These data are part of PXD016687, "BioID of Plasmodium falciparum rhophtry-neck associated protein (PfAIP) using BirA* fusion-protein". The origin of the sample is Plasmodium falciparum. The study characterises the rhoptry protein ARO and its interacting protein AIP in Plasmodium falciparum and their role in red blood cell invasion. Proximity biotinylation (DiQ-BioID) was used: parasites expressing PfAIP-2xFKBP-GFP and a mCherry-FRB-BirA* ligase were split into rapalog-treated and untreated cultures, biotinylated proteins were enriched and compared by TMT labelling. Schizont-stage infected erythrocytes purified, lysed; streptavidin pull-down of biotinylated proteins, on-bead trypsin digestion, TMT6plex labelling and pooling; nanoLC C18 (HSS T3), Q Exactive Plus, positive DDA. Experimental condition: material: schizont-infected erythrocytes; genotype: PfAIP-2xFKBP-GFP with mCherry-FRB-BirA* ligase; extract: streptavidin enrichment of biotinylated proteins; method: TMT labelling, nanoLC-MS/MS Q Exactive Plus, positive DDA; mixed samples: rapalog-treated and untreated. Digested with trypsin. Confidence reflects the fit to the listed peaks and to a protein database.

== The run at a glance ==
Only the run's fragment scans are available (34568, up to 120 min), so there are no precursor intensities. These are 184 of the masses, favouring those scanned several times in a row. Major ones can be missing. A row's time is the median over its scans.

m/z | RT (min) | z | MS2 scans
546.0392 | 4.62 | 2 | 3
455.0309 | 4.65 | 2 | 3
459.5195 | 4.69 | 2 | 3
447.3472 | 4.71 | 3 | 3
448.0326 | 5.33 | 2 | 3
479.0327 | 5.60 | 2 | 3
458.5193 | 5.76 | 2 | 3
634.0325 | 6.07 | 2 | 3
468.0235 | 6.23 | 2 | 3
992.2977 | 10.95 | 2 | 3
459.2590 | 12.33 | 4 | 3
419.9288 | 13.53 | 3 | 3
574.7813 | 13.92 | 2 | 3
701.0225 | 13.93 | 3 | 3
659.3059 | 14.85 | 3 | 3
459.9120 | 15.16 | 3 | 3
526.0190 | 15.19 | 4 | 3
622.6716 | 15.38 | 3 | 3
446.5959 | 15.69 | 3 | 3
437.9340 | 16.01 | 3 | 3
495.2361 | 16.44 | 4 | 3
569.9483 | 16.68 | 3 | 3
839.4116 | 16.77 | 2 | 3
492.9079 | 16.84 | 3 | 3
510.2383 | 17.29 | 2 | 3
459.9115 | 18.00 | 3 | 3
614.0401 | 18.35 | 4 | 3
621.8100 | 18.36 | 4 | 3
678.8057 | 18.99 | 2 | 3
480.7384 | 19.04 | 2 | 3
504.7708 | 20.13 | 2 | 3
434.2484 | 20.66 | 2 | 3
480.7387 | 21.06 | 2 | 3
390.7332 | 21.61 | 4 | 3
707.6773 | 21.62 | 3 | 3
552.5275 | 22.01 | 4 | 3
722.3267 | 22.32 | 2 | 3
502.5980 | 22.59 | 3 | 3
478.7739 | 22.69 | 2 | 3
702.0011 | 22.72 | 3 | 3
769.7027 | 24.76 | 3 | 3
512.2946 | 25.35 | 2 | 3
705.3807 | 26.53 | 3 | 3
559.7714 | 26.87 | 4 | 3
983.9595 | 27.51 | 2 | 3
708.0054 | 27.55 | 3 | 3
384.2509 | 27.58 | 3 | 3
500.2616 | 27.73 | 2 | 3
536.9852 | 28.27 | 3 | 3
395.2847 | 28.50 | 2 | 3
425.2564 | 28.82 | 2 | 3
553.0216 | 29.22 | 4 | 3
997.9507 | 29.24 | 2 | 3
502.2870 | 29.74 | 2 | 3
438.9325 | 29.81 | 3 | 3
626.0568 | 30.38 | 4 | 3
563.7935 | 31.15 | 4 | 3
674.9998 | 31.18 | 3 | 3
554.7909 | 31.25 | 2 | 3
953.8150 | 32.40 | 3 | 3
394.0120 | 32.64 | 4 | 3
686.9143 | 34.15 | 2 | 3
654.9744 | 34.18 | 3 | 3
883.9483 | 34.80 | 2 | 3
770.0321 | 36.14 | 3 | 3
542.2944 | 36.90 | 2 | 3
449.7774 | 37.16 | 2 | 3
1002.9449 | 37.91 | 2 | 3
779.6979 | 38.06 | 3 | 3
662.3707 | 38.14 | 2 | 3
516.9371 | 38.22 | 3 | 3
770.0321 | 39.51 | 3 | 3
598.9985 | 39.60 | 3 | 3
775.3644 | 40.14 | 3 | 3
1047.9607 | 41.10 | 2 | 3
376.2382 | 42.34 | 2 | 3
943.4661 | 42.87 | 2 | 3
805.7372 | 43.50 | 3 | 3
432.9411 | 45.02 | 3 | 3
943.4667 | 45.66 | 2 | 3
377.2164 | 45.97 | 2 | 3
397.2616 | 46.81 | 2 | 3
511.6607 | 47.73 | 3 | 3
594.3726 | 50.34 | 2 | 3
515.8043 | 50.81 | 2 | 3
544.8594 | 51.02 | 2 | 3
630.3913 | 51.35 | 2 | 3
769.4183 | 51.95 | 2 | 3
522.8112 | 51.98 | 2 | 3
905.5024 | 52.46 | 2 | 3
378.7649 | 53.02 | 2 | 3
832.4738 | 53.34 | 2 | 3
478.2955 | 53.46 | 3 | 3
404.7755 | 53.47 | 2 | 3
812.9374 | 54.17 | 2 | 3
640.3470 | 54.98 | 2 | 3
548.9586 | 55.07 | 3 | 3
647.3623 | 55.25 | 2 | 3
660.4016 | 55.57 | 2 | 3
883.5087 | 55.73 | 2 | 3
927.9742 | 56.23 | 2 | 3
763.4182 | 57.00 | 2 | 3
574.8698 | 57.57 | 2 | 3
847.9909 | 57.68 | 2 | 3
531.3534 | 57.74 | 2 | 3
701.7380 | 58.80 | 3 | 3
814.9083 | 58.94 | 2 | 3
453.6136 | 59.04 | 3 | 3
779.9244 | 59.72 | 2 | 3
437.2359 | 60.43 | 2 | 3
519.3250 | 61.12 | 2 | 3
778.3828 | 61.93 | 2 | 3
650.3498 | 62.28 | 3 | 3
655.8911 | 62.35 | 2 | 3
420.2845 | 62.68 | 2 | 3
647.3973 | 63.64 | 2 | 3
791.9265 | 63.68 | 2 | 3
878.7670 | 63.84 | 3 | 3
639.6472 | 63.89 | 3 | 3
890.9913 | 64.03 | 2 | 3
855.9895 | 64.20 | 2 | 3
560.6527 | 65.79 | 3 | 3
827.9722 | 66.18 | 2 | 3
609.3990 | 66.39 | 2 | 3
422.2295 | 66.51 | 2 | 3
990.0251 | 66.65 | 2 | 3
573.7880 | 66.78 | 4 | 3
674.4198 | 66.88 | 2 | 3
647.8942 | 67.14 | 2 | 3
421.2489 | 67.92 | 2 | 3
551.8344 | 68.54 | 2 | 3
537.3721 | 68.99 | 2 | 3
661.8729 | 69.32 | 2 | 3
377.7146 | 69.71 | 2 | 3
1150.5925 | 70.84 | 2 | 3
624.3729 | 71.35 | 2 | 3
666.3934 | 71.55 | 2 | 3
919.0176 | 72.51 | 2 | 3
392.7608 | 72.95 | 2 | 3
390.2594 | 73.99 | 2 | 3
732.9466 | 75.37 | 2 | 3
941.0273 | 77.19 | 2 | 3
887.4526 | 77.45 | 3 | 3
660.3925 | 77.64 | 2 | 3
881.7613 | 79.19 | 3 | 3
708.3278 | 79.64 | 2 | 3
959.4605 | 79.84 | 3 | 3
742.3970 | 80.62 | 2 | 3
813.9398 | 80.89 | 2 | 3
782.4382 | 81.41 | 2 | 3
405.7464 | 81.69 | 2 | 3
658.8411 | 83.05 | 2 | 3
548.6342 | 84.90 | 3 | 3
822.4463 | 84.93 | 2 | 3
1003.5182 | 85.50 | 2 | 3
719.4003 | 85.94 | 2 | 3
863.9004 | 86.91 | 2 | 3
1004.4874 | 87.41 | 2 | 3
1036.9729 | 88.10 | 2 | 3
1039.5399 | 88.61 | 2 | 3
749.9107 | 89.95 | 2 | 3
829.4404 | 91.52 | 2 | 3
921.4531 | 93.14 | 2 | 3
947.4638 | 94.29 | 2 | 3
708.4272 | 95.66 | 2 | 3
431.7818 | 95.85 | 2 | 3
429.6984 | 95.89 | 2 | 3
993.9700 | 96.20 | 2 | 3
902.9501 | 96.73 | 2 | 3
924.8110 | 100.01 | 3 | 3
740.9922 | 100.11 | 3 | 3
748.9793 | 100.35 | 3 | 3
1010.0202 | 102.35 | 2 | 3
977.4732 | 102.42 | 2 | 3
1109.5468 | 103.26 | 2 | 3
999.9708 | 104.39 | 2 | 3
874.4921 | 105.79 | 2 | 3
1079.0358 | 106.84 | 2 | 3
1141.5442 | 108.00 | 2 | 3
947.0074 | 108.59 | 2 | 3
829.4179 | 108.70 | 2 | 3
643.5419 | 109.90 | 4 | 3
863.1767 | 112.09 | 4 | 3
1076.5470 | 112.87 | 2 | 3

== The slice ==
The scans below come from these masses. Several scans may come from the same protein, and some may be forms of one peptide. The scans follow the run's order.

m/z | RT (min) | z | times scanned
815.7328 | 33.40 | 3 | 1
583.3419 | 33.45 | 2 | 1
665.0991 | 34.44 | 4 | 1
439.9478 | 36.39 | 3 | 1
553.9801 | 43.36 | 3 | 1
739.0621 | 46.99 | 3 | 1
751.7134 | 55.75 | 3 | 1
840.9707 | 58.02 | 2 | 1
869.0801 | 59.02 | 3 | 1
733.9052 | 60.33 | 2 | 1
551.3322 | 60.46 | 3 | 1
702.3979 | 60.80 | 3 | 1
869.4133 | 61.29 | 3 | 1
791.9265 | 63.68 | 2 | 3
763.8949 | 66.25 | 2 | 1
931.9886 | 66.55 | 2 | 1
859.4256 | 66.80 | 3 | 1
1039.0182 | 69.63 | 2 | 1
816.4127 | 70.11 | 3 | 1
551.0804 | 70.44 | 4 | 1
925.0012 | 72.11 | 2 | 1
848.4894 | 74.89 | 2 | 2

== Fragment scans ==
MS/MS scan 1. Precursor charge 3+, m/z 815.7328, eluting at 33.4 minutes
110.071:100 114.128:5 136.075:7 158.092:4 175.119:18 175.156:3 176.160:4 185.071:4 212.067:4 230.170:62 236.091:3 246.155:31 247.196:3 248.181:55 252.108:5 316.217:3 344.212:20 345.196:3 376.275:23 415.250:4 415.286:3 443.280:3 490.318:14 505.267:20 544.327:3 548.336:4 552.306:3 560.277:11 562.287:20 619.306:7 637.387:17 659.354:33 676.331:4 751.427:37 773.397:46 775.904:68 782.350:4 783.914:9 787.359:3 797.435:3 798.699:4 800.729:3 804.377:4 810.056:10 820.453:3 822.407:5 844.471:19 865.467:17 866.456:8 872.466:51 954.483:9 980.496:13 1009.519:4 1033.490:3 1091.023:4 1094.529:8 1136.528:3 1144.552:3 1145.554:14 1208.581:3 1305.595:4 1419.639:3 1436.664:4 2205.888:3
Candidate: (tmt)-NVTDNVHNNNNNN(deam)NFNK(tmt)
Match probability: 85%
Other contenders: (tmt)-NVTDNVHNNNNN(deam)NNFNK(tmt), probability 15%
From: Uncharacterized protein (PF3D7_0714200, Q8IBV5)
Matched peaks (best match):
* 110.071 = immonium H
* 230.170 = tag ion
* 252.108 = internal HN
* 316.217 = a1
* 344.212 = b1
* 376.275 = y1
* 415.286 = a2
* 443.280 = b2
* 490.318 = y2
* 505.267 = b7++
* 544.327 = b3
* 562.287 = b8++
* 619.306 = b9++
* 637.387 = y3
* 659.354 = b4
* 676.331 = b10++
* 751.427 = y4
* 773.397 = b5
* 787.359 = y11++
* 810.056 = precursor-NH3+++
* 844.471 = a6
* 866.456 = y5
* 872.466 = b6
* 980.496 = y6
* 1009.519 = b7
* 1094.529 = y7
* 1208.581 = y8
* 1305.595 = y9-NH3
* 1419.639 = y10-NH3
* 1436.664 = y10

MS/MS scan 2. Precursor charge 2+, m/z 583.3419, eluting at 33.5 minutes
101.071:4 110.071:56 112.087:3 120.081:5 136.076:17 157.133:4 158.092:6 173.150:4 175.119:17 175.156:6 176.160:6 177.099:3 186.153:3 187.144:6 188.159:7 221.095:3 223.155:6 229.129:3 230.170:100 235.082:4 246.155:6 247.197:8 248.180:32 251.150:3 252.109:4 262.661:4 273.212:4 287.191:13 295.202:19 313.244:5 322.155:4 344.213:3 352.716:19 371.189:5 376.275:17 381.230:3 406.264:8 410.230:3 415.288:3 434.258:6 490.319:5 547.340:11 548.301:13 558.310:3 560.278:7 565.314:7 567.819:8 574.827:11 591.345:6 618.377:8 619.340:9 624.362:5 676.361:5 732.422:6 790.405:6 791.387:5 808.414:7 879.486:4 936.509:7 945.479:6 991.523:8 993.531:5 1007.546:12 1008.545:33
Candidate: (tmt)-GFNAGNK(tmt)
Match probability: 99%
From: RNA-binding protein, putative (PF3D7_1360900.1, C0H5J5)
Matched peaks:
* 120.081 = immonium F
* 230.170 = tag ion
* 287.191 = b1
* 376.275 = y1
* 406.264 = a2
* 434.258 = b2
* 490.319 = y2
* 547.340 = y3
* 548.301 = b3
* 574.827 = precursor-NH3++
* 591.345 = a4
* 618.377 = y4
* 619.340 = b4
* 676.361 = b5
* 732.422 = y5
* 790.405 = b6
* 879.486 = y6

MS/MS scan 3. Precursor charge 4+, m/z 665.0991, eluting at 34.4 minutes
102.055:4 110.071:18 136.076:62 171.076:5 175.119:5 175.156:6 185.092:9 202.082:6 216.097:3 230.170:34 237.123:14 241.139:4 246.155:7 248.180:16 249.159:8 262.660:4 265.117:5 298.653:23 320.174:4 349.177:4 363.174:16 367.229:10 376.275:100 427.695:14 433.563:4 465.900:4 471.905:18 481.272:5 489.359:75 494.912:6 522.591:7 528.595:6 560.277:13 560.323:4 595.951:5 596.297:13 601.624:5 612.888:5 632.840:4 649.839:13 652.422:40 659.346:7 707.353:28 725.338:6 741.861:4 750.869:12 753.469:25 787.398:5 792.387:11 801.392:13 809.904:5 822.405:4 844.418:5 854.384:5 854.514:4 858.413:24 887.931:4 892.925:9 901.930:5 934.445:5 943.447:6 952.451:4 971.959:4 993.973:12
Candidate: (tmt)-HNDEESK(tmt)DSTNSTTYIK(tmt) as its M+1 isotope
Match probability: 99%
From: Multidrug resistance protein 2 (PFL1410c, A0A097GTS8)
Matched peaks:
* 102.055 = immonium E
* 110.071 = immonium H
* 136.076 = immonium Y
* 202.082 = internal NS
* 216.097 = internal TN
* 230.170 = tag ion
* 237.123 = internal TY-CO
* 241.139 = b2++
* 265.117 = internal TY
* 298.653 = b3++
* 363.174 = b4++
* 367.229 = b1
* 376.275 = y1
* 427.695 = b5++
* 433.563 = b7+++
* 471.905 = b8+++
* 481.272 = b2
* 489.359 = y2
* 560.323 = internal SK(tmt)D
* 596.297 = b3
* 601.624 = b12+++
* 649.839 = b7++
* 652.422 = y3
* 707.353 = b8++
* 725.338 = b4
* 741.861 = b9-H2O++
* 750.869 = b9++
* 753.469 = y4
* 792.387 = b10-H2O++
* 801.392 = b10++
* 854.384 = b5
* 854.514 = y5
* 858.413 = b11++
* 892.925 = b12-H2O++
* 901.930 = b12++
* 943.447 = b13-H2O++
* 952.451 = b13++
* 993.973 = b14-H2O++

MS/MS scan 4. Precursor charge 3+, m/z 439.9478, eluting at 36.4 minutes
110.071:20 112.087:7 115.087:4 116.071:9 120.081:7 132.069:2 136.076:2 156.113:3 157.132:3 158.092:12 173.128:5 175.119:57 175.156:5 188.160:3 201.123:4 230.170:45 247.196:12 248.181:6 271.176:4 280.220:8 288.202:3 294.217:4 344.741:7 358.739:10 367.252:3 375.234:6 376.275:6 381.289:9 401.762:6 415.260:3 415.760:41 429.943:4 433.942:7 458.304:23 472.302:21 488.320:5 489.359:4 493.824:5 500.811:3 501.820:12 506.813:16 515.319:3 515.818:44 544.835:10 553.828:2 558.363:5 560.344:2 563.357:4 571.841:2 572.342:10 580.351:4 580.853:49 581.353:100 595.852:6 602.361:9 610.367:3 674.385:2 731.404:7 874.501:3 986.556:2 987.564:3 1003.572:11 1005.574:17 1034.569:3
Candidate: (tmt)-K(tmt)ENLSIR
Match probability: 85%
Other contenders: (tmt)-K(tmt)ENISIR, probability 10%
From: Guanylate cyclase alpha (GCalpha, Q8IHY1)
Matched peaks (best match):
* 112.087 = immonium R-NH3
* 158.092 = y1-NH3
* 175.119 = y1
* 230.170 = tag ion
* 271.176 = y2-NH3
* 288.202 = y2
* 294.217 = b1++
* 358.739 = b2++
* 375.234 = y3
* 415.760 = b3++
* 433.942 = precursor-H2O+++
* 472.302 = b4++
* 488.320 = y4
* 506.813 = b5-H2O++
* 515.818 = b5++
* 563.357 = b6-H2O++
* 602.361 = y5
* 731.404 = y6

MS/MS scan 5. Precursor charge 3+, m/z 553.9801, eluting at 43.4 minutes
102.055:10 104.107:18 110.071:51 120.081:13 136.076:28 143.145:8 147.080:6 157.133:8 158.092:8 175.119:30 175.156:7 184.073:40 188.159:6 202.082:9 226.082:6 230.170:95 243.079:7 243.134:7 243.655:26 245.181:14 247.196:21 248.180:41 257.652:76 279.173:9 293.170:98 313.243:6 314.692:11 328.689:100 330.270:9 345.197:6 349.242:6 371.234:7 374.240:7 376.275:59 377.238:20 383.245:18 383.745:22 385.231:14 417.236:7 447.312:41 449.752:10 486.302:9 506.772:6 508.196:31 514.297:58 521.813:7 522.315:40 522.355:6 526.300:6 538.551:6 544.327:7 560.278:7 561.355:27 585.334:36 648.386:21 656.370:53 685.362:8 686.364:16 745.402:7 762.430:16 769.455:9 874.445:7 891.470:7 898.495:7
Candidate: (tmt)-FHAALENSNAK(tmt)
Match probability: 99%
From: Guanylate cyclase alpha (GCalpha, Q8IHY1)
Matched peaks:
* 102.055 = immonium E
* 110.071 = immonium H
* 120.081 = immonium F
* 184.073 = internal NS-H2O
* 202.082 = internal NS
* 230.170 = tag ion
* 243.134 = internal LE
* 257.652 = b2++
* 293.170 = b3++
* 328.689 = b4++
* 349.242 = a1
* 376.275 = y1
* 377.238 = b1
* 385.231 = b5++
* 447.312 = y2
* 449.752 = b6++
* 486.302 = a2
* 506.772 = b7++
* 514.297 = b2
* 544.327 = y3-NH3
* 561.355 = y3
* 585.334 = b3
* 648.386 = y4
* 656.370 = b4
* 745.402 = y5-NH3
* 762.430 = y5
* 769.455 = b5
* 874.445 = y6-NH3
* 891.470 = y6
* 898.495 = b6

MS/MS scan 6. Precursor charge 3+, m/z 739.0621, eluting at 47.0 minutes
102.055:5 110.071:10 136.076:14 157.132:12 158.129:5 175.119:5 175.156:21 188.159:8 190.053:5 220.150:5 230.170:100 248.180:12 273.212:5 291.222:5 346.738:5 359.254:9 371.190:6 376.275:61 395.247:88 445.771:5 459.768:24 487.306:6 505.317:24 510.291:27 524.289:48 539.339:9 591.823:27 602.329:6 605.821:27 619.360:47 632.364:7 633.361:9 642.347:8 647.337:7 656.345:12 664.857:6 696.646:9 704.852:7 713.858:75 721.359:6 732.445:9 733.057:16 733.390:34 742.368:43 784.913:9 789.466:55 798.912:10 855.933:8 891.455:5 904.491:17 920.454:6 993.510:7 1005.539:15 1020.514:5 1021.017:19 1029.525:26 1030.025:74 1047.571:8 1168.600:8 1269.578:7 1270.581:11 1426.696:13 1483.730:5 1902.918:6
Candidate: (tmt)-SK(tmt)DEEYTDGLNEK(tmt)
Match probability: 99%
From: Mediator of RNA polymerase II transcription subunit 6 (MED6, Q8IKE0)
Matched peaks:
* 102.055 = immonium E
* 136.076 = immonium Y
* 230.170 = tag ion
* 376.275 = y1
* 395.247 = b3++
* 459.768 = b4++
* 487.306 = y2-H2O
* 505.317 = y2
* 524.289 = b5++
* 602.329 = y3-NH3
* 605.821 = b6++
* 619.360 = y3
* 647.337 = b7-H2O++
* 656.345 = b7++
* 704.852 = b8-H2O++
* 713.858 = b8++
* 732.445 = y4
* 733.057 = precursor-H2O+++
* 733.390 = precursor-NH3+++
* 742.368 = b9++
* 789.466 = y5
* 798.912 = b10++
* 855.933 = b11++
* 904.491 = y6
* 920.454 = b12++
* 1005.539 = y7
* 1047.571 = b5
* 1168.600 = y8
* 1426.696 = b8
* 1483.730 = b9

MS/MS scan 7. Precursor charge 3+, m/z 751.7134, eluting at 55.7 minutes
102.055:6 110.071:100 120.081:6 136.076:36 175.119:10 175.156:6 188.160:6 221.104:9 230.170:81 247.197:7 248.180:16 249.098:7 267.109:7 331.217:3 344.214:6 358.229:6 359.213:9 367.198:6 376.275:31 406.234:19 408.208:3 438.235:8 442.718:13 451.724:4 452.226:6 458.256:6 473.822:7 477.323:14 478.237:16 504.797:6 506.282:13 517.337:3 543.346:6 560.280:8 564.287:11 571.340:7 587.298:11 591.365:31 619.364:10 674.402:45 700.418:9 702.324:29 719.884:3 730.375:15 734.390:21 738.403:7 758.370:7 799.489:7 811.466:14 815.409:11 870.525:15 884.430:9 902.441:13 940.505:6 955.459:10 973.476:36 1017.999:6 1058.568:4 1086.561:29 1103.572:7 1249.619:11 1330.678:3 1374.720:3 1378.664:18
Candidate: (tmt)-QNDDISALYEHM(ox)NTK(tmt)
Match probability: 99%
From: Merozoite TRAP-like protein (PF3D7_1028700, Q8IJB7)
Matched peaks:
* 102.055 = immonium E
* 110.071 = immonium H
* 136.076 = immonium Y
* 230.170 = tag ion
* 249.098 = internal EH-H2O
* 267.109 = internal EH
* 358.229 = b1
* 376.275 = y1
* 406.234 = y5-CH4SO++
* 438.235 = y5++
* 477.323 = y2
* 587.298 = b3
* 591.365 = y3
* 674.402 = y4-CH4SO
* 702.324 = b4
* 730.375 = precursor-CH4SO+++
* 738.403 = y4
* 758.370 = b11++
* 811.466 = y5-CH4SO
* 815.409 = b5
* 884.430 = b6-H2O
* 902.441 = b6
* 940.505 = y6-CH4SO
* 955.459 = b7-H2O
* 973.476 = b7
* 1058.568 = a8
* 1086.561 = b8
* 1103.572 = y7-CH4SO
* 1249.619 = b9
* 1374.720 = y10-CH4SO
* 1378.664 = b10

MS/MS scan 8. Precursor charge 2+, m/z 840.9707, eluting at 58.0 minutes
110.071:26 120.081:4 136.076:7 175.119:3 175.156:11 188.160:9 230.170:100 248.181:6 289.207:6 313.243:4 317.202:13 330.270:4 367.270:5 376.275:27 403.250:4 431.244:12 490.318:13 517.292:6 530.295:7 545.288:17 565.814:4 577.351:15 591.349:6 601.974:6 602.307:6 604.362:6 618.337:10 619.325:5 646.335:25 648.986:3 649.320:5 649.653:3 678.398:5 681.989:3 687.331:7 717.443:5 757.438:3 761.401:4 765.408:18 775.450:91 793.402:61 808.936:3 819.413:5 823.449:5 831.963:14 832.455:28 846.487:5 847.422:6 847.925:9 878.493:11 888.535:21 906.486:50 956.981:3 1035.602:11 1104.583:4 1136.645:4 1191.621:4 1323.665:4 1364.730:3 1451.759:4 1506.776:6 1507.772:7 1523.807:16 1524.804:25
Candidate: (tmt)-SNNTFLPTSNK(tmt)
Match probability: 99%
From: Uncharacterized protein (PF3D7_0714200, Q8IBV5)
Matched peaks:
* 120.081 = immonium F
* 230.170 = tag ion
* 289.207 = a1
* 317.202 = b1
* 376.275 = y1
* 403.250 = a2
* 431.244 = b2
* 490.318 = y2
* 517.292 = a3
* 545.288 = b3
* 577.351 = y3
* 618.337 = a4
* 646.335 = b4
* 678.398 = y4
* 757.438 = y5-H2O
* 765.408 = a5
* 775.450 = y5
* 793.402 = b5
* 831.963 = precursor-H2O++
* 832.455 = precursor-NH3++
* 878.493 = a6
* 888.535 = y6
* 906.486 = b6
* 1035.602 = y7
* 1104.583 = b8
* 1136.645 = y8
* 1191.621 = b9
* 1364.730 = y10

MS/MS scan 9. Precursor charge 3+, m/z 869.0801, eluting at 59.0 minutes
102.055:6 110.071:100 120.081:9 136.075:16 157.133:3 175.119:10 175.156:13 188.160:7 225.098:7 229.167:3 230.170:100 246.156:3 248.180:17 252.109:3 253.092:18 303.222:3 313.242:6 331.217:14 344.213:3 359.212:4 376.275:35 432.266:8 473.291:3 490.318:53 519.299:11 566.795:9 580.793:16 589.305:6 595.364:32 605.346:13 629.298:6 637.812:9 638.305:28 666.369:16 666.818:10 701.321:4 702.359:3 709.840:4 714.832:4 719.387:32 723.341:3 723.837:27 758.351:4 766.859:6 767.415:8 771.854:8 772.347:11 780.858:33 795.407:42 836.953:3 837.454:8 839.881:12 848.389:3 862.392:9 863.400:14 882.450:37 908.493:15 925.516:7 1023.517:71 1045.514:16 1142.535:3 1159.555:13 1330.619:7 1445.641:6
Candidate: (tmt)-TTSFELDHN(deam)GNNYYNDNK(tmt)
Match probability: 99%
From: Uncharacterized protein (PF3D7_0714200, Q8IBV5)
Matched peaks:
* 102.055 = immonium E
* 110.071 = immonium H
* 120.081 = immonium F
* 136.075 = immonium Y
* 225.098 = internal DH-CO
* 230.170 = tag ion
* 253.092 = internal DH
* 303.222 = a1
* 331.217 = b1
* 376.275 = y1
* 432.266 = b2
* 473.291 = y2-NH3
* 490.318 = y2
* 519.299 = b3
* 580.793 = b8++
* 605.346 = y3
* 629.298 = b9-H2O++
* 638.305 = b9++
* 666.369 = b4
* 666.818 = b10++
* 702.359 = y4-NH3
* 714.832 = b11-H2O++
* 719.387 = y4
* 723.837 = b11++
* 767.415 = a5
* 771.854 = b12-H2O++
* 772.347 = b12-NH3++
* 780.858 = b12++
* 795.407 = b5
* 862.392 = b13++
* 863.400 = precursor-NH3+++
* 882.450 = y5
* 908.493 = b6
* 1023.517 = b7
* 1045.514 = y6
* 1142.535 = y7-NH3
* 1159.555 = y7
* 1330.619 = y9
* 1445.641 = y10

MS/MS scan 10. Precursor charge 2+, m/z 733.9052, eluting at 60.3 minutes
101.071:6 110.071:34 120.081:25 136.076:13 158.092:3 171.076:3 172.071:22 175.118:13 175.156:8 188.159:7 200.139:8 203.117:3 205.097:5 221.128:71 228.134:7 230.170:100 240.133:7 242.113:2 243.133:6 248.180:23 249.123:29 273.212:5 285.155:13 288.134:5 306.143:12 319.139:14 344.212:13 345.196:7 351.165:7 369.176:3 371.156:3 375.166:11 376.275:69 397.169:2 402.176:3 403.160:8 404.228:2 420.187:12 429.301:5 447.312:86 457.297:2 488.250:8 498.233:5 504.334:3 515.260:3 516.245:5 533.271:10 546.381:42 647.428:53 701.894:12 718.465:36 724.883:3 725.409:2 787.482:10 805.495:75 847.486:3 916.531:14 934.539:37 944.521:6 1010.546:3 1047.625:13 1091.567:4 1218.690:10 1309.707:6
Candidate: TFGNLESATVAK(tmt)
Match probability: 99%
From: RNA-binding protein, putative (PF3D7_1360900.1, C0H5J5)
Matched peaks:
* 120.081 = immonium F
* 172.071 = internal GN
* 200.139 = internal NL-CO
* 205.097 = internal FG
* 221.128 = a2
* 228.134 = internal NL
* 230.170 = tag ion
* 243.133 = internal LE
* 249.123 = b2
* 285.155 = internal GNL
* 288.134 = b3-H2O
* 306.143 = b3
* 319.139 = internal FGN
* 376.275 = y1
* 402.176 = b4-H2O
* 403.160 = b4-NH3
* 420.187 = b4
* 429.301 = y2-H2O
* 447.312 = y2
* 515.260 = b5-H2O
* 516.245 = b5-NH3
* 533.271 = b5
* 546.381 = y3
* 647.428 = y4
* 718.465 = y5
* 787.482 = y6-H2O
* 805.495 = y6
* 916.531 = y7-H2O
* 934.539 = y7
* 1047.625 = y8
* 1218.690 = y10

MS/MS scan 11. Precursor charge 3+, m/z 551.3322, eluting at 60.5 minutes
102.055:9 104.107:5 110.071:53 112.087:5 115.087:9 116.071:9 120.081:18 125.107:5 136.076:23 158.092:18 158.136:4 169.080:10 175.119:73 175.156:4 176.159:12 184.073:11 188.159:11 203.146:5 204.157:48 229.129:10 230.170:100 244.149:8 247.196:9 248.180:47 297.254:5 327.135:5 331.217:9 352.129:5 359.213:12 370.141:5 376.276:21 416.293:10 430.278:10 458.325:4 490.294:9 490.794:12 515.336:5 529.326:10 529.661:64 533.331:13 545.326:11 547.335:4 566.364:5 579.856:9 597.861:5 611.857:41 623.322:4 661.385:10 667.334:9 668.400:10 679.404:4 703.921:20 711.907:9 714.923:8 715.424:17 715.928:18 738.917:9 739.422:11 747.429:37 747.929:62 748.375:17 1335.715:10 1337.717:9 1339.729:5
Candidate: (tmt)-TYEK(tmt)LQ(deam)LAAR
Match probability: 99%
From: Small ribosomal subunit protein uS2 (RPS2, Q8IJD4)
Matched peaks:
* 102.055 = immonium E
* 112.087 = immonium R-NH3
* 136.076 = immonium Y
* 158.092 = y1-NH3
* 175.119 = y1
* 229.129 = y2-NH3
* 230.170 = tag ion
* 331.217 = b1
* 430.278 = y4
* 490.794 = b4++
* 515.336 = y7++
* 545.326 = precursor-H2O+++
* 547.335 = b5++
* 579.856 = y8++
* 611.857 = b6++
* 623.322 = b3
* 661.385 = y9++
* 668.400 = b7++
* 703.921 = b8++

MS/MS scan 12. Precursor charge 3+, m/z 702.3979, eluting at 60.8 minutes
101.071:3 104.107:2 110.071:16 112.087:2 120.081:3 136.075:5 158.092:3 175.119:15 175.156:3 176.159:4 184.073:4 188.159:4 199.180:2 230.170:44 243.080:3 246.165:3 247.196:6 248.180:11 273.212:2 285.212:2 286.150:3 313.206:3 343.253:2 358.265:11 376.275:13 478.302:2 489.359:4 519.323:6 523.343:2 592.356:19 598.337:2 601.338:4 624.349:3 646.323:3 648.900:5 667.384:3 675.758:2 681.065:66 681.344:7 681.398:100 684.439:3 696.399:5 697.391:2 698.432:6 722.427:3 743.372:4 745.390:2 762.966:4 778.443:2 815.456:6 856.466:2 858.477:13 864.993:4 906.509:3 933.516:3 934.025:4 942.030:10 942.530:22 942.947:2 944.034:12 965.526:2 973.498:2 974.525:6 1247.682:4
Candidate: (tmt)-M(ox)VGEK(tmt)LDLVQSQQR
Match probability: 90%
From: Autophagy-related protein 23, putative (PF3D7_1126700, Q8II97)
Matched peaks:
* 101.071 = immonium Q
* 112.087 = immonium R-NH3
* 158.092 = y1-NH3
* 175.119 = y1
* 230.170 = tag ion
* 286.150 = y2-NH3
* 598.337 = b4-CH4SO
* 624.349 = b7++
* 646.323 = y5
* 681.065 = precursor-CH4SO+++
* 681.398 = precursor-CH4SO+++ isotope
* 696.399 = precursor-H2O+++
* 722.427 = y10++
* 745.390 = y6
* 778.443 = y11-NH3++
* 815.456 = y12++
* 856.466 = y13-NH3++
* 858.477 = y7
* 864.993 = y13++
* 973.498 = y8
* 1247.682 = b7

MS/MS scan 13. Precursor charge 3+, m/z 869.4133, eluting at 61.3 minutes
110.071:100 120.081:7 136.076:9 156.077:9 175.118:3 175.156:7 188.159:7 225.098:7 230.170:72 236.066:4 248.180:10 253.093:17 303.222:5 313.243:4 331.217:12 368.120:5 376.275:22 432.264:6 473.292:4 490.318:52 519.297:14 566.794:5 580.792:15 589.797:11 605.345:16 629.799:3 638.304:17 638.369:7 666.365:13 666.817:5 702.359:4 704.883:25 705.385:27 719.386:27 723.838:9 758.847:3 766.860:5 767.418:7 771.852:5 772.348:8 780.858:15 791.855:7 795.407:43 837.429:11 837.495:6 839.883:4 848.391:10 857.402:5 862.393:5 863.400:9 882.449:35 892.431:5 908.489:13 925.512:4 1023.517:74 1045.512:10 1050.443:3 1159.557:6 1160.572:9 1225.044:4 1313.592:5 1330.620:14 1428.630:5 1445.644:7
Candidate: (tmt)-TTSFELDHN(deam)GNNYYNDNK(tmt) as its M+1 isotope
Match probability: 90%
From: Uncharacterized protein (PF3D7_0714200, Q8IBV5)
Matched peaks:
* 110.071 = immonium H
* 120.081 = immonium F
* 136.076 = immonium Y
* 225.098 = internal DH-CO
* 230.170 = tag ion
* 253.093 = internal DH
* 303.222 = a1
* 331.217 = b1
* 368.120 = internal DHN(deam)
* 376.275 = y1
* 432.264 = b2
* 473.292 = y2-NH3
* 490.318 = y2
* 519.297 = b3
* 580.792 = b8++
* 605.345 = y3
* 638.304 = b9++
* 638.369 = a4
* 666.365 = b4
* 666.817 = b10++
* 702.359 = y4-NH3
* 719.386 = y4
* 723.838 = b11++
* 771.852 = b12-H2O++
* 772.348 = b12-NH3++
* 780.858 = b12++
* 791.855 = y11++
* 795.407 = b5
* 862.393 = b13++
* 863.400 = precursor-NH3+++
* 882.449 = y5
* 908.489 = b6
* 1023.517 = b7
* 1045.512 = y6
* 1159.557 = y7
* 1160.572 = b8
* 1313.592 = y9-NH3
* 1330.620 = y9
* 1428.630 = y10-NH3
* 1445.644 = y10

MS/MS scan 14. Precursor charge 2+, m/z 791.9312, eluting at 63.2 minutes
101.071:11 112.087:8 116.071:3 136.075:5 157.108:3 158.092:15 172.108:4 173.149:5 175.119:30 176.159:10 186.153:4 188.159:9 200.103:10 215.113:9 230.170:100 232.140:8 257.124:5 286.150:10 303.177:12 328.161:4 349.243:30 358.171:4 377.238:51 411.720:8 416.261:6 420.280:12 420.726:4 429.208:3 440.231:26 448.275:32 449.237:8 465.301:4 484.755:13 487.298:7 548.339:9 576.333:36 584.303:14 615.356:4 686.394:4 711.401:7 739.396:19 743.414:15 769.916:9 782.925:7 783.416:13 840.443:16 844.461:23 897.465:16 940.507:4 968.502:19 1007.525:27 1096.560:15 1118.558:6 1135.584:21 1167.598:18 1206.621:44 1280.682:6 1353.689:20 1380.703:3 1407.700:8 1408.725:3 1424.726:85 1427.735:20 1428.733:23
Candidate: (tmt)-FAQYTGAQAIAGR
Match probability: 99%
From: Small ribosomal subunit protein uS2 (RPS2, Q8IJD4)
Matched peaks:
* 101.071 = immonium Q
* 112.087 = immonium R-NH3
* 136.075 = immonium Y
* 157.108 = y1-H2O
* 158.092 = y1-NH3
* 172.108 = internal AQ-CO
* 175.119 = y1
* 200.103 = internal AQ
* 215.113 = y2-NH3
* 230.170 = tag ion
* 232.140 = y2
* 257.124 = internal GAQ
* 286.150 = y3-NH3
* 303.177 = y3
* 328.161 = internal GAQA
* 349.243 = a1
* 358.171 = internal TGAQ
* 377.238 = b1
* 416.261 = y4
* 420.280 = a2
* 448.275 = b2
* 487.298 = y5
* 548.339 = a3
* 576.333 = b3
* 615.356 = y6
* 686.394 = y7
* 711.401 = a4
* 739.396 = b4
* 743.414 = y8
* 782.925 = precursor-H2O++
* 783.416 = precursor-NH3++
* 840.443 = b5
* 844.461 = y9
* 897.465 = b6
* 940.507 = a7
* 968.502 = b7
* 1007.525 = y10
* 1096.560 = b8
* 1118.558 = y11-NH3
* 1135.584 = y11
* 1167.598 = b9
* 1206.621 = y12
* 1280.682 = b10

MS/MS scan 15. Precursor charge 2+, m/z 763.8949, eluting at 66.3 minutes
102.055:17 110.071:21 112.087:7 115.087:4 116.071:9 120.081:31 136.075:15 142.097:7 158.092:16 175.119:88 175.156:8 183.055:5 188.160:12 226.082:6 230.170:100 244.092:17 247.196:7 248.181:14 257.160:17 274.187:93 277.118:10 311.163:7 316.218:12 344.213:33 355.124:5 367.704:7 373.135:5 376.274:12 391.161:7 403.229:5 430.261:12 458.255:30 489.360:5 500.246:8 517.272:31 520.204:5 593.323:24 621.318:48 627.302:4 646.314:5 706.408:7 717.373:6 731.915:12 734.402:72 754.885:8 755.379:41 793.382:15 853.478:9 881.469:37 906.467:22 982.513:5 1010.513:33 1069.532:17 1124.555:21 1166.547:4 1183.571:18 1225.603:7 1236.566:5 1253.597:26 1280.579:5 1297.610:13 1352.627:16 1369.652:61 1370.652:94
Candidate: (tmt)-NNYLFENEVR
Match probability: 99%
From: Glycerol-3-phosphate dehydrogenase [NAD(+)] (PF3D7_1216200, Q8I5P5)
Matched peaks:
* 102.055 = immonium E
* 112.087 = immonium R-NH3
* 120.081 = immonium F
* 136.075 = immonium Y
* 158.092 = y1-NH3
* 175.119 = y1
* 226.082 = internal EN-H2O
* 230.170 = tag ion
* 244.092 = internal EN
* 257.160 = y2-NH3
* 274.187 = y2
* 277.118 = internal FE
* 316.218 = a1
* 344.213 = b1
* 355.124 = internal ENE-H2O
* 373.135 = internal ENE
* 391.161 = internal FEN
* 403.229 = y3
* 430.261 = a2
* 458.255 = b2
* 500.246 = y4-NH3
* 517.272 = y4
* 520.204 = internal FENE
* 593.323 = a3
* 621.318 = b3
* 646.314 = y5
* 706.408 = a4
* 717.373 = b4-NH3
* 734.402 = b4
* 754.885 = precursor-H2O++
* 755.379 = precursor-NH3++
* 793.382 = y6
* 853.478 = a5
* 881.469 = b5
* 906.467 = y7
* 982.513 = a6
* 1010.513 = b6
* 1069.532 = y8
* 1124.555 = b7
* 1166.547 = y9-NH3
* 1183.571 = y9
* 1225.603 = a8
* 1236.566 = b8-NH3
* 1253.597 = b8

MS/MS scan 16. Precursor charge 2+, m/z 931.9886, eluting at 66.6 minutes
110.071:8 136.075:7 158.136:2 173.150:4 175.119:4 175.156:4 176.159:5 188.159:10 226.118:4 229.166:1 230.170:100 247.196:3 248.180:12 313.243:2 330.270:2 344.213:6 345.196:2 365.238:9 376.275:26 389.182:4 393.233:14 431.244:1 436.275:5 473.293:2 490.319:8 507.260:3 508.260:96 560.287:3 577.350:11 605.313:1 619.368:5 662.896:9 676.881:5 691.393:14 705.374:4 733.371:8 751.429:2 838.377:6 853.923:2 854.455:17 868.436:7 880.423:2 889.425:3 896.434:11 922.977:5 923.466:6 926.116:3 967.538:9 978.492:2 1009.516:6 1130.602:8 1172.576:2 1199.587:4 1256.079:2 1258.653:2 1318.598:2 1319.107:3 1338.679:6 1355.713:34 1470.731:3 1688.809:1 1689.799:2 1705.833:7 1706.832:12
Candidate: (tmt)-YDPQYLYNSNK(tmt)
Match probability: 99%
From: Uncharacterized protein (PF3D7_0714200, Q8IBV5)
Matched peaks:
* 136.075 = immonium Y
* 226.118 = internal PQ
* 230.170 = tag ion
* 365.238 = a1
* 376.275 = y1
* 389.182 = internal PQY
* 393.233 = b1
* 473.293 = y2-NH3
* 490.319 = y2
* 508.260 = b2
* 577.350 = y3
* 605.313 = b3
* 691.393 = y4
* 705.374 = a4
* 733.371 = b4
* 854.455 = y5
* 868.436 = a5
* 896.434 = b5
* 922.977 = precursor-H2O++
* 923.466 = precursor-NH3++
* 967.538 = y6
* 1009.516 = b6
* 1130.602 = y7
* 1172.576 = b7
* 1258.653 = y8
* 1338.679 = y9-NH3
* 1355.713 = y9
* 1470.731 = y10

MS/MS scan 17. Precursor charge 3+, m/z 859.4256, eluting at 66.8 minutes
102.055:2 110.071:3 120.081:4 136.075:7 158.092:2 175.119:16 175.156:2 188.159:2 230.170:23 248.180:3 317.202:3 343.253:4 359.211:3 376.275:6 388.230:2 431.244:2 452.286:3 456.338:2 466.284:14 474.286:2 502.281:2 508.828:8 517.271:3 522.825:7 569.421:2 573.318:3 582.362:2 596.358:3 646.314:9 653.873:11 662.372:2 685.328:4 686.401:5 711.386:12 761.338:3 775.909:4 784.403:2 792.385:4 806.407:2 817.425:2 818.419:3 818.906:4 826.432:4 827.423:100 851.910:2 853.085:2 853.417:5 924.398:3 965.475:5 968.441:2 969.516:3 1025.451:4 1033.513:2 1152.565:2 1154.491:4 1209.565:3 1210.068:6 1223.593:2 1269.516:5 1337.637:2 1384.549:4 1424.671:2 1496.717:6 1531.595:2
Candidate: (tmt)-EK(tmt)TNLFDDETYDEENVR as its M+1 isotope
Match probability: 99%
From: Uncharacterized protein (PF3D7_0419500, Q8I1P2)
Matched peaks:
* 102.055 = immonium E
* 120.081 = immonium F
* 136.075 = immonium Y
* 158.092 = y1-NH3
* 175.119 = y1
* 230.170 = tag ion
* 359.211 = b1
* 388.230 = y3
* 466.284 = b4++
* 517.271 = y4
* 522.825 = b5++
* 596.358 = b6++
* 646.314 = y5
* 653.873 = b7++
* 711.386 = b8++
* 761.338 = y6
* 775.909 = b9++
* 817.425 = b10-H2O++
* 826.432 = b10++
* 853.085 = precursor-H2O+++
* 853.417 = precursor-NH3+++
* 924.398 = y7
* 965.475 = b12++
* 1025.451 = y8
* 1154.491 = y9
* 1269.516 = y10
* 1384.549 = y11

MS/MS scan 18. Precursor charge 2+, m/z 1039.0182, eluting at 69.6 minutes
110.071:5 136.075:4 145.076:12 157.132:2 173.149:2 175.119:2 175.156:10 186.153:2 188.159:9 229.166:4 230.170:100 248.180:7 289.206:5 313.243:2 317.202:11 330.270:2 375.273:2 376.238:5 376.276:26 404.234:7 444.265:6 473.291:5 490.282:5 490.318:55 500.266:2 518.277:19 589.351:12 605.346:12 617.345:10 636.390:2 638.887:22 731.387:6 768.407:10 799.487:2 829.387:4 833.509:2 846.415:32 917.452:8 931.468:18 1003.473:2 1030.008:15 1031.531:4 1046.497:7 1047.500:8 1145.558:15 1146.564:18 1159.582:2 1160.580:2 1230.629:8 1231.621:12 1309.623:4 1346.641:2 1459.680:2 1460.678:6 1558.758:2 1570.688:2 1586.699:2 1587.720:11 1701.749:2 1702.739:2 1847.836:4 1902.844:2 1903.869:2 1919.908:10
Candidate: (tmt)-SSNVNDALDYYDNK(tmt) as its M+1 isotope
Match probability: 99%
From: Uncharacterized protein (PF3D7_0419500, Q8I1P2)
Matched peaks:
* 136.075 = immonium Y
* 230.170 = tag ion
* 289.206 = a1
* 317.202 = b1
* 376.238 = a2
* 376.276 = y1
* 404.234 = b2
* 473.291 = y2-NH3
* 490.282 = a3
* 490.318 = y2
* 500.266 = b3-H2O
* 518.277 = b3
* 589.351 = a4
* 605.346 = y3
* 617.345 = b4
* 731.387 = b5
* 768.407 = y4
* 829.387 = b6-NH3
* 846.415 = b6
* 917.452 = b7
* 931.468 = y5
* 1030.008 = precursor-NH3++
* 1046.497 = y6
* 1047.500 = y6 isotope
* 1145.558 = b9
* 1146.564 = b9 isotope
* 1159.582 = y7
* 1160.580 = y7 isotope
* 1230.629 = y8
* 1459.680 = y10
* 1460.678 = y10 isotope
* 1558.758 = y11

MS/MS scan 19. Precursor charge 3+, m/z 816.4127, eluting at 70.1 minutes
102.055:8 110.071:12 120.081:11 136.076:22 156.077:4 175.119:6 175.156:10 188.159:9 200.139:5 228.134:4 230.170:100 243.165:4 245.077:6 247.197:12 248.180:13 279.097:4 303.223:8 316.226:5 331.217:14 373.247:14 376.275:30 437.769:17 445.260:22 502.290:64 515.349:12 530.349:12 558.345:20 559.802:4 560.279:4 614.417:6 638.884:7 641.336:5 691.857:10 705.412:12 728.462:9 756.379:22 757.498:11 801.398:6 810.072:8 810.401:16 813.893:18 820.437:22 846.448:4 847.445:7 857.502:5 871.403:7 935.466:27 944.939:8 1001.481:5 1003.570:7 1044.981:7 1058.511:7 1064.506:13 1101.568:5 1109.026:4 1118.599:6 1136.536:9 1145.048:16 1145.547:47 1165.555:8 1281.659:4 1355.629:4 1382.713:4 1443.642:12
Candidate: (tmt)-TNLFDDETYDEENVRK(tmt) as its M+1 isotope
Match probability: 99%
From: Uncharacterized protein (PF3D7_0419500, Q8I1P2)
Matched peaks:
* 102.055 = immonium E
* 120.081 = immonium F
* 136.076 = immonium Y
* 200.139 = internal NL-CO
* 228.134 = internal NL
* 230.170 = tag ion
* 245.077 = internal DE
* 279.097 = internal YD
* 303.223 = a1
* 316.226 = y3++
* 331.217 = b1
* 373.247 = y4++
* 376.275 = y1
* 437.769 = y5++
* 445.260 = b2
* 502.290 = y6++
* 515.349 = y2-NH3
* 530.349 = a3
* 558.345 = b3
* 559.802 = y7++
* 614.417 = y3-NH3
* 641.336 = y8++
* 691.857 = y9++
* 705.412 = b4
* 728.462 = y4-NH3
* 756.379 = y10++
* 810.072 = precursor-H2O+++
* 810.401 = precursor-NH3+++
* 813.893 = y11++
* 820.437 = b5
* 857.502 = y5-NH3
* 871.403 = y12++
* 935.466 = b6
* 944.939 = y13++
* 1001.481 = y14++
* 1003.570 = y6
* 1058.511 = y15++
* 1064.506 = b7
* 1101.568 = y7-NH3
* 1118.599 = y7
* 1165.555 = b8
* 1281.659 = y8
* 1382.713 = y9
* 1443.642 = b10

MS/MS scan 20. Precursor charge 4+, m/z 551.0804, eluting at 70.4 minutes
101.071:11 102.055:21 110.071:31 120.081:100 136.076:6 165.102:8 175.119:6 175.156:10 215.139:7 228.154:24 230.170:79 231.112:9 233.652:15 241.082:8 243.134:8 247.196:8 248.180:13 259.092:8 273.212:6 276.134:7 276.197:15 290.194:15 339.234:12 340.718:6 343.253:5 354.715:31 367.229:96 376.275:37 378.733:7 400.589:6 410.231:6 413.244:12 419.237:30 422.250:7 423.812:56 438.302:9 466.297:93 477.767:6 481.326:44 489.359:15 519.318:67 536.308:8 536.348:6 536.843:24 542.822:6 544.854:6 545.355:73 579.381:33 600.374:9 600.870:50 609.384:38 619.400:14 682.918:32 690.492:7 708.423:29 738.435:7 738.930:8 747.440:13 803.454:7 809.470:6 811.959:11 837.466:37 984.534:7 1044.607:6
Candidate: (tmt)-HVLEEFQQDK(tmt)LK(tmt)
Match probability: 99%
From: Guanylate cyclase alpha (GCalpha, Q8IHY1)
Matched peaks:
* 101.071 = immonium Q
* 102.055 = immonium E
* 110.071 = immonium H
* 120.081 = immonium F
* 215.139 = internal LE-CO
* 230.170 = tag ion
* 233.652 = b2++
* 241.082 = internal EE-H2O
* 243.134 = internal LE
* 259.092 = internal EE
* 276.134 = internal FQ
* 290.194 = b3++
* 339.234 = a1
* 354.715 = b4++
* 367.229 = b1
* 376.275 = y1
* 410.231 = b5-H2O++
* 419.237 = b5++
* 423.812 = y3++
* 438.302 = a2
* 466.297 = b2
* 481.326 = y4++
* 489.359 = y2
* 536.348 = y5-H2O++
* 536.843 = y5-NH3++
* 545.355 = y5++
* 579.381 = b3
* 600.374 = y6-H2O++
* 600.870 = y6-NH3++
* 609.384 = y6++
* 682.918 = y7++
* 708.423 = b4
* 738.435 = y8-H2O++
* 738.930 = y8-NH3++
* 747.440 = y8++
* 803.454 = y9-NH3++
* 809.470 = a5
* 811.959 = y9++
* 837.466 = b5
* 984.534 = b6

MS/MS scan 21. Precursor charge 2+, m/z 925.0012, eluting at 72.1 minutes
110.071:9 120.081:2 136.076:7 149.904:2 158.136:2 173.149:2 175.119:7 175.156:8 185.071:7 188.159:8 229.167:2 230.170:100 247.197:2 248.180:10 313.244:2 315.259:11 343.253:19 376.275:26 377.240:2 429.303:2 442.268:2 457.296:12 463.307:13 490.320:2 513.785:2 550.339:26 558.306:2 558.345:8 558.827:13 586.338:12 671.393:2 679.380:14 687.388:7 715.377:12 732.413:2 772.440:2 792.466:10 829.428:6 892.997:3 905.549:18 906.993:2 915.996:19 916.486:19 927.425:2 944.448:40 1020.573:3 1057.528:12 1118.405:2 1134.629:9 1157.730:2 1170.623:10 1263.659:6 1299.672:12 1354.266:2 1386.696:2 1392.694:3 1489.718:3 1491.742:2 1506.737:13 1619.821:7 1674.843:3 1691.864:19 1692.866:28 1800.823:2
Candidate: (tmt)-LNEENDLLESSK(tmt)
Match probability: 99%
From: Zinc finger protein, putative (PF3D7_1450400, Q8IKX2)
Matched peaks:
* 230.170 = tag ion
* 315.259 = a1
* 343.253 = b1
* 376.275 = y1
* 429.303 = a2
* 457.296 = b2
* 463.307 = y2
* 550.339 = y3
* 558.345 = a3
* 586.338 = b3
* 679.380 = y4
* 687.388 = a4
* 715.377 = b4
* 792.466 = y5
* 829.428 = b5
* 905.549 = y6
* 915.996 = precursor-H2O++
* 916.486 = precursor-NH3++
* 927.425 = b6-NH3
* 944.448 = b6
* 1020.573 = y7
* 1057.528 = b7
* 1134.629 = y8
* 1170.623 = b8
* 1263.659 = y9
* 1299.672 = b9
* 1386.696 = b10
* 1392.694 = y10
* 1489.718 = y11-NH3
* 1506.737 = y11

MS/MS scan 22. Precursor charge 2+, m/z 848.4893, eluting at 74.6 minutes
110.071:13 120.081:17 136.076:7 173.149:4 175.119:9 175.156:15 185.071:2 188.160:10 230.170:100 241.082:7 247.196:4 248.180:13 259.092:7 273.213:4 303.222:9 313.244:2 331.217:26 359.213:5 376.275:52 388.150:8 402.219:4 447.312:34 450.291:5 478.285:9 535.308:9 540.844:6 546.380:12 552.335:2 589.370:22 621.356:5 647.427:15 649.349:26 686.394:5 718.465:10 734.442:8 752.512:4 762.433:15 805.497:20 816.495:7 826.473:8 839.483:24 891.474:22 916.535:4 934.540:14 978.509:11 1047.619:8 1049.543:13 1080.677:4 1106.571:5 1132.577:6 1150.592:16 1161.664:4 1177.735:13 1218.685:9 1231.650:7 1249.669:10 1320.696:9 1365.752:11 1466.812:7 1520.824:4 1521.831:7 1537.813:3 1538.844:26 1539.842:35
Compared with scan 10, the neutral mass is about 229.17 Da heavier. Shared peaks include that scan's y2, y3, y4, y5, y6, y7, y8 and y10. Moved by the same mass: that scan's b2 to 478.285, b3 to 535.308, b4 to 649.349, b5 to 762.433.
Candidate: (tmt)-TFGNLESATVAK(tmt)
Match probability: 99%
From: RNA-binding protein, putative (PF3D7_1360900.1, C0H5J5)
Matched peaks:
* 120.081 = immonium F
* 230.170 = tag ion
* 303.222 = a1
* 331.217 = b1
* 376.275 = y1
* 447.312 = y2
* 450.291 = a2
* 478.285 = b2
* 535.308 = b3
* 546.380 = y3
* 621.356 = a4
* 647.427 = y4
* 649.349 = b4
* 718.465 = y5
* 734.442 = a5
* 762.433 = b5
* 805.497 = y6
* 839.483 = precursor-H2O++
* 891.474 = b6
* 916.535 = y7-H2O
* 934.540 = y7
* 978.509 = b7
* 1047.619 = y8
* 1049.543 = b8
* 1132.577 = b9-H2O
* 1150.592 = b9
* 1161.664 = y9
* 1218.685 = y10
* 1231.650 = b10-H2O
* 1249.669 = b10
* 1320.696 = b11
* 1365.752 = y11

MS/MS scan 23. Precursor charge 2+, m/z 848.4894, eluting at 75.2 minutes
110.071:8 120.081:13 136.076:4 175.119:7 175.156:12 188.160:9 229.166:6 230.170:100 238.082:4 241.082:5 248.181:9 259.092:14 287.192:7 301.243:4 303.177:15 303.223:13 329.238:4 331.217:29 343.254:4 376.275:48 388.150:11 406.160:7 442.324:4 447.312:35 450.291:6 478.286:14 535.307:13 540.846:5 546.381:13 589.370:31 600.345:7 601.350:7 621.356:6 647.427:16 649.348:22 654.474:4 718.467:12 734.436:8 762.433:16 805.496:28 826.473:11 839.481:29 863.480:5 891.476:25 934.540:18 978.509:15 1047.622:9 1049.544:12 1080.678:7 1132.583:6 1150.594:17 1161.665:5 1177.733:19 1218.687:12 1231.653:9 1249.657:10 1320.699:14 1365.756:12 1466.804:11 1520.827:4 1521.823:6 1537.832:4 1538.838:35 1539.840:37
The same precursor as scan 22. The peaks in common include scan 22's y4, y5, y6, y7, y8, y9, y10 and y11.
Candidate: (tmt)-TFGNLESATVAK(tmt)
Match probability: 99%
From: RNA-binding protein, putative (PF3D7_1360900.1, C0H5J5)
Matched peaks:
* 120.081 = immonium F
* 230.170 = tag ion
* 303.223 = a1
* 331.217 = b1
* 376.275 = y1
* 447.312 = y2
* 450.291 = a2
* 478.286 = b2
* 535.307 = b3
* 546.381 = y3
* 621.356 = a4
* 647.427 = y4
* 649.348 = b4
* 718.467 = y5
* 734.436 = a5
* 762.433 = b5
* 805.496 = y6
* 839.481 = precursor-H2O++
* 863.480 = a6
* 891.476 = b6
* 934.540 = y7
* 978.509 = b7
* 1047.622 = y8
* 1049.544 = b8
* 1132.583 = b9-H2O
* 1150.594 = b9
* 1161.665 = y9
* 1218.687 = y10
* 1231.653 = b10-H2O
* 1249.657 = b10
* 1320.699 = b11
* 1365.756 = y11

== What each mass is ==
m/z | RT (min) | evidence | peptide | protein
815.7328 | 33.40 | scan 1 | (tmt)-NVTDNVHNNNNNN(deam)NFNK(tmt) (site uncertain) | Uncharacterized protein (Q8IBV5)
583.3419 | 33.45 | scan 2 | (tmt)-GFNAGNK(tmt) | RNA-binding protein, putative (C0H5J5)
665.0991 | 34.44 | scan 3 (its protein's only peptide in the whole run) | (tmt)-HNDEESK(tmt)DSTNSTTYIK(tmt) as its M+1 isotope | Multidrug resistance protein 2 (A0A097GTS8) (rests on one peptide)
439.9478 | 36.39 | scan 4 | (tmt)-K(tmt)ENLSIR | GCalpha
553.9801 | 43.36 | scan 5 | (tmt)-FHAALENSNAK(tmt) | GCalpha
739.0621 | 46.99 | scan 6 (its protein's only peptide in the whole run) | (tmt)-SK(tmt)DEEYTDGLNEK(tmt) | MED6 (rests on one peptide)
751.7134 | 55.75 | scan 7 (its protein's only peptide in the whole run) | (tmt)-QNDDISALYEHM(ox)NTK(tmt) | Merozoite TRAP-like protein (Q8IJB7) (rests on one peptide)
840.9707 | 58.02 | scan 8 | (tmt)-SNNTFLPTSNK(tmt) | Uncharacterized protein (Q8IBV5)
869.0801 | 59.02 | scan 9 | (tmt)-TTSFELDHN(deam)GNNYYNDNK(tmt) | Uncharacterized protein (Q8IBV5)
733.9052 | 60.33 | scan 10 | TFGNLESATVAK(tmt) | RNA-binding protein, putative (C0H5J5)
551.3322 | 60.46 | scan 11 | (tmt)-TYEK(tmt)LQ(deam)LAAR | RPS2
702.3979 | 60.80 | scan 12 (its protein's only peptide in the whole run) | (tmt)-M(ox)VGEK(tmt)LDLVQSQQR | Autophagy-related protein 23, putative (Q8II97) (rests on one peptide)
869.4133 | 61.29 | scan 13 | (tmt)-TTSFELDHN(deam)GNNYYNDNK(tmt) as its M+1 isotope | Uncharacterized protein (Q8IBV5)
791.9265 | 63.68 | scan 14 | (tmt)-FAQYTGAQAIAGR | RPS2
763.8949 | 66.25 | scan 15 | (tmt)-NNYLFENEVR | Glycerol-3-phosphate dehydrogenase [NAD(+)] (Q8I5P5)
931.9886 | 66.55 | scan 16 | (tmt)-YDPQYLYNSNK(tmt) | Uncharacterized protein (Q8IBV5)
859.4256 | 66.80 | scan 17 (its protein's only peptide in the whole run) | (tmt)-EK(tmt)TNLFDDETYDEENVR as its M+1 isotope | Uncharacterized protein (Q8I1P2) (rests on one peptide)
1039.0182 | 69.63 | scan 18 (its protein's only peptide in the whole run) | (tmt)-SSNVNDALDYYDNK(tmt) as its M+1 isotope | Uncharacterized protein (Q8I1P2) (rests on one peptide)
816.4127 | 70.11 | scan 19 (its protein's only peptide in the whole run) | (tmt)-TNLFDDETYDEENVRK(tmt) as its M+1 isotope | Uncharacterized protein (Q8I1P2) (rests on one peptide)
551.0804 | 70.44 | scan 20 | (tmt)-HVLEEFQQDK(tmt)LK(tmt) | GCalpha
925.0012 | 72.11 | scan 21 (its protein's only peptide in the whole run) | (tmt)-LNEENDLLESSK(tmt) | Zinc finger protein, putative (Q8IKX2) (rests on one peptide)
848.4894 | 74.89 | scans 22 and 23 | (tmt)-TFGNLESATVAK(tmt) | RNA-binding protein, putative (C0H5J5)

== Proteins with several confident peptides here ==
- Scans 1, 8, 9, 13 and 16: 4 peptides of Uncharacterized protein (PF3D7_0714200, Q8IBV5). These scans cover residues 119-129, 451-461, 745-761 and 1084-1101 of its 1361 residues.
- Scans 2, 10, 22 and 23: 2 peptides of RNA-binding protein, putative (PF3D7_1360900.1, C0H5J5). These scans cover residues 138-149 and 269-275 of its 389 residues.
- Scans 4, 5 and 20: 3 peptides of Guanylate cyclase alpha (GCalpha, Q8IHY1). These scans cover residues 1930-1940, 2533-2539 and 3950-3961 of its 4226 residues.
- Scans 11 and 14: 2 peptides of Small ribosomal subunit protein uS2 (RPS2, Q8IJD4). These scans cover residues 53-62 and 89-101 of its 263 residues.
- Scans 17, 18 and 19: 3 peptides of Uncharacterized protein (PF3D7_0419500, Q8I1P2). These scans cover residues 308-339 of its 536 residues.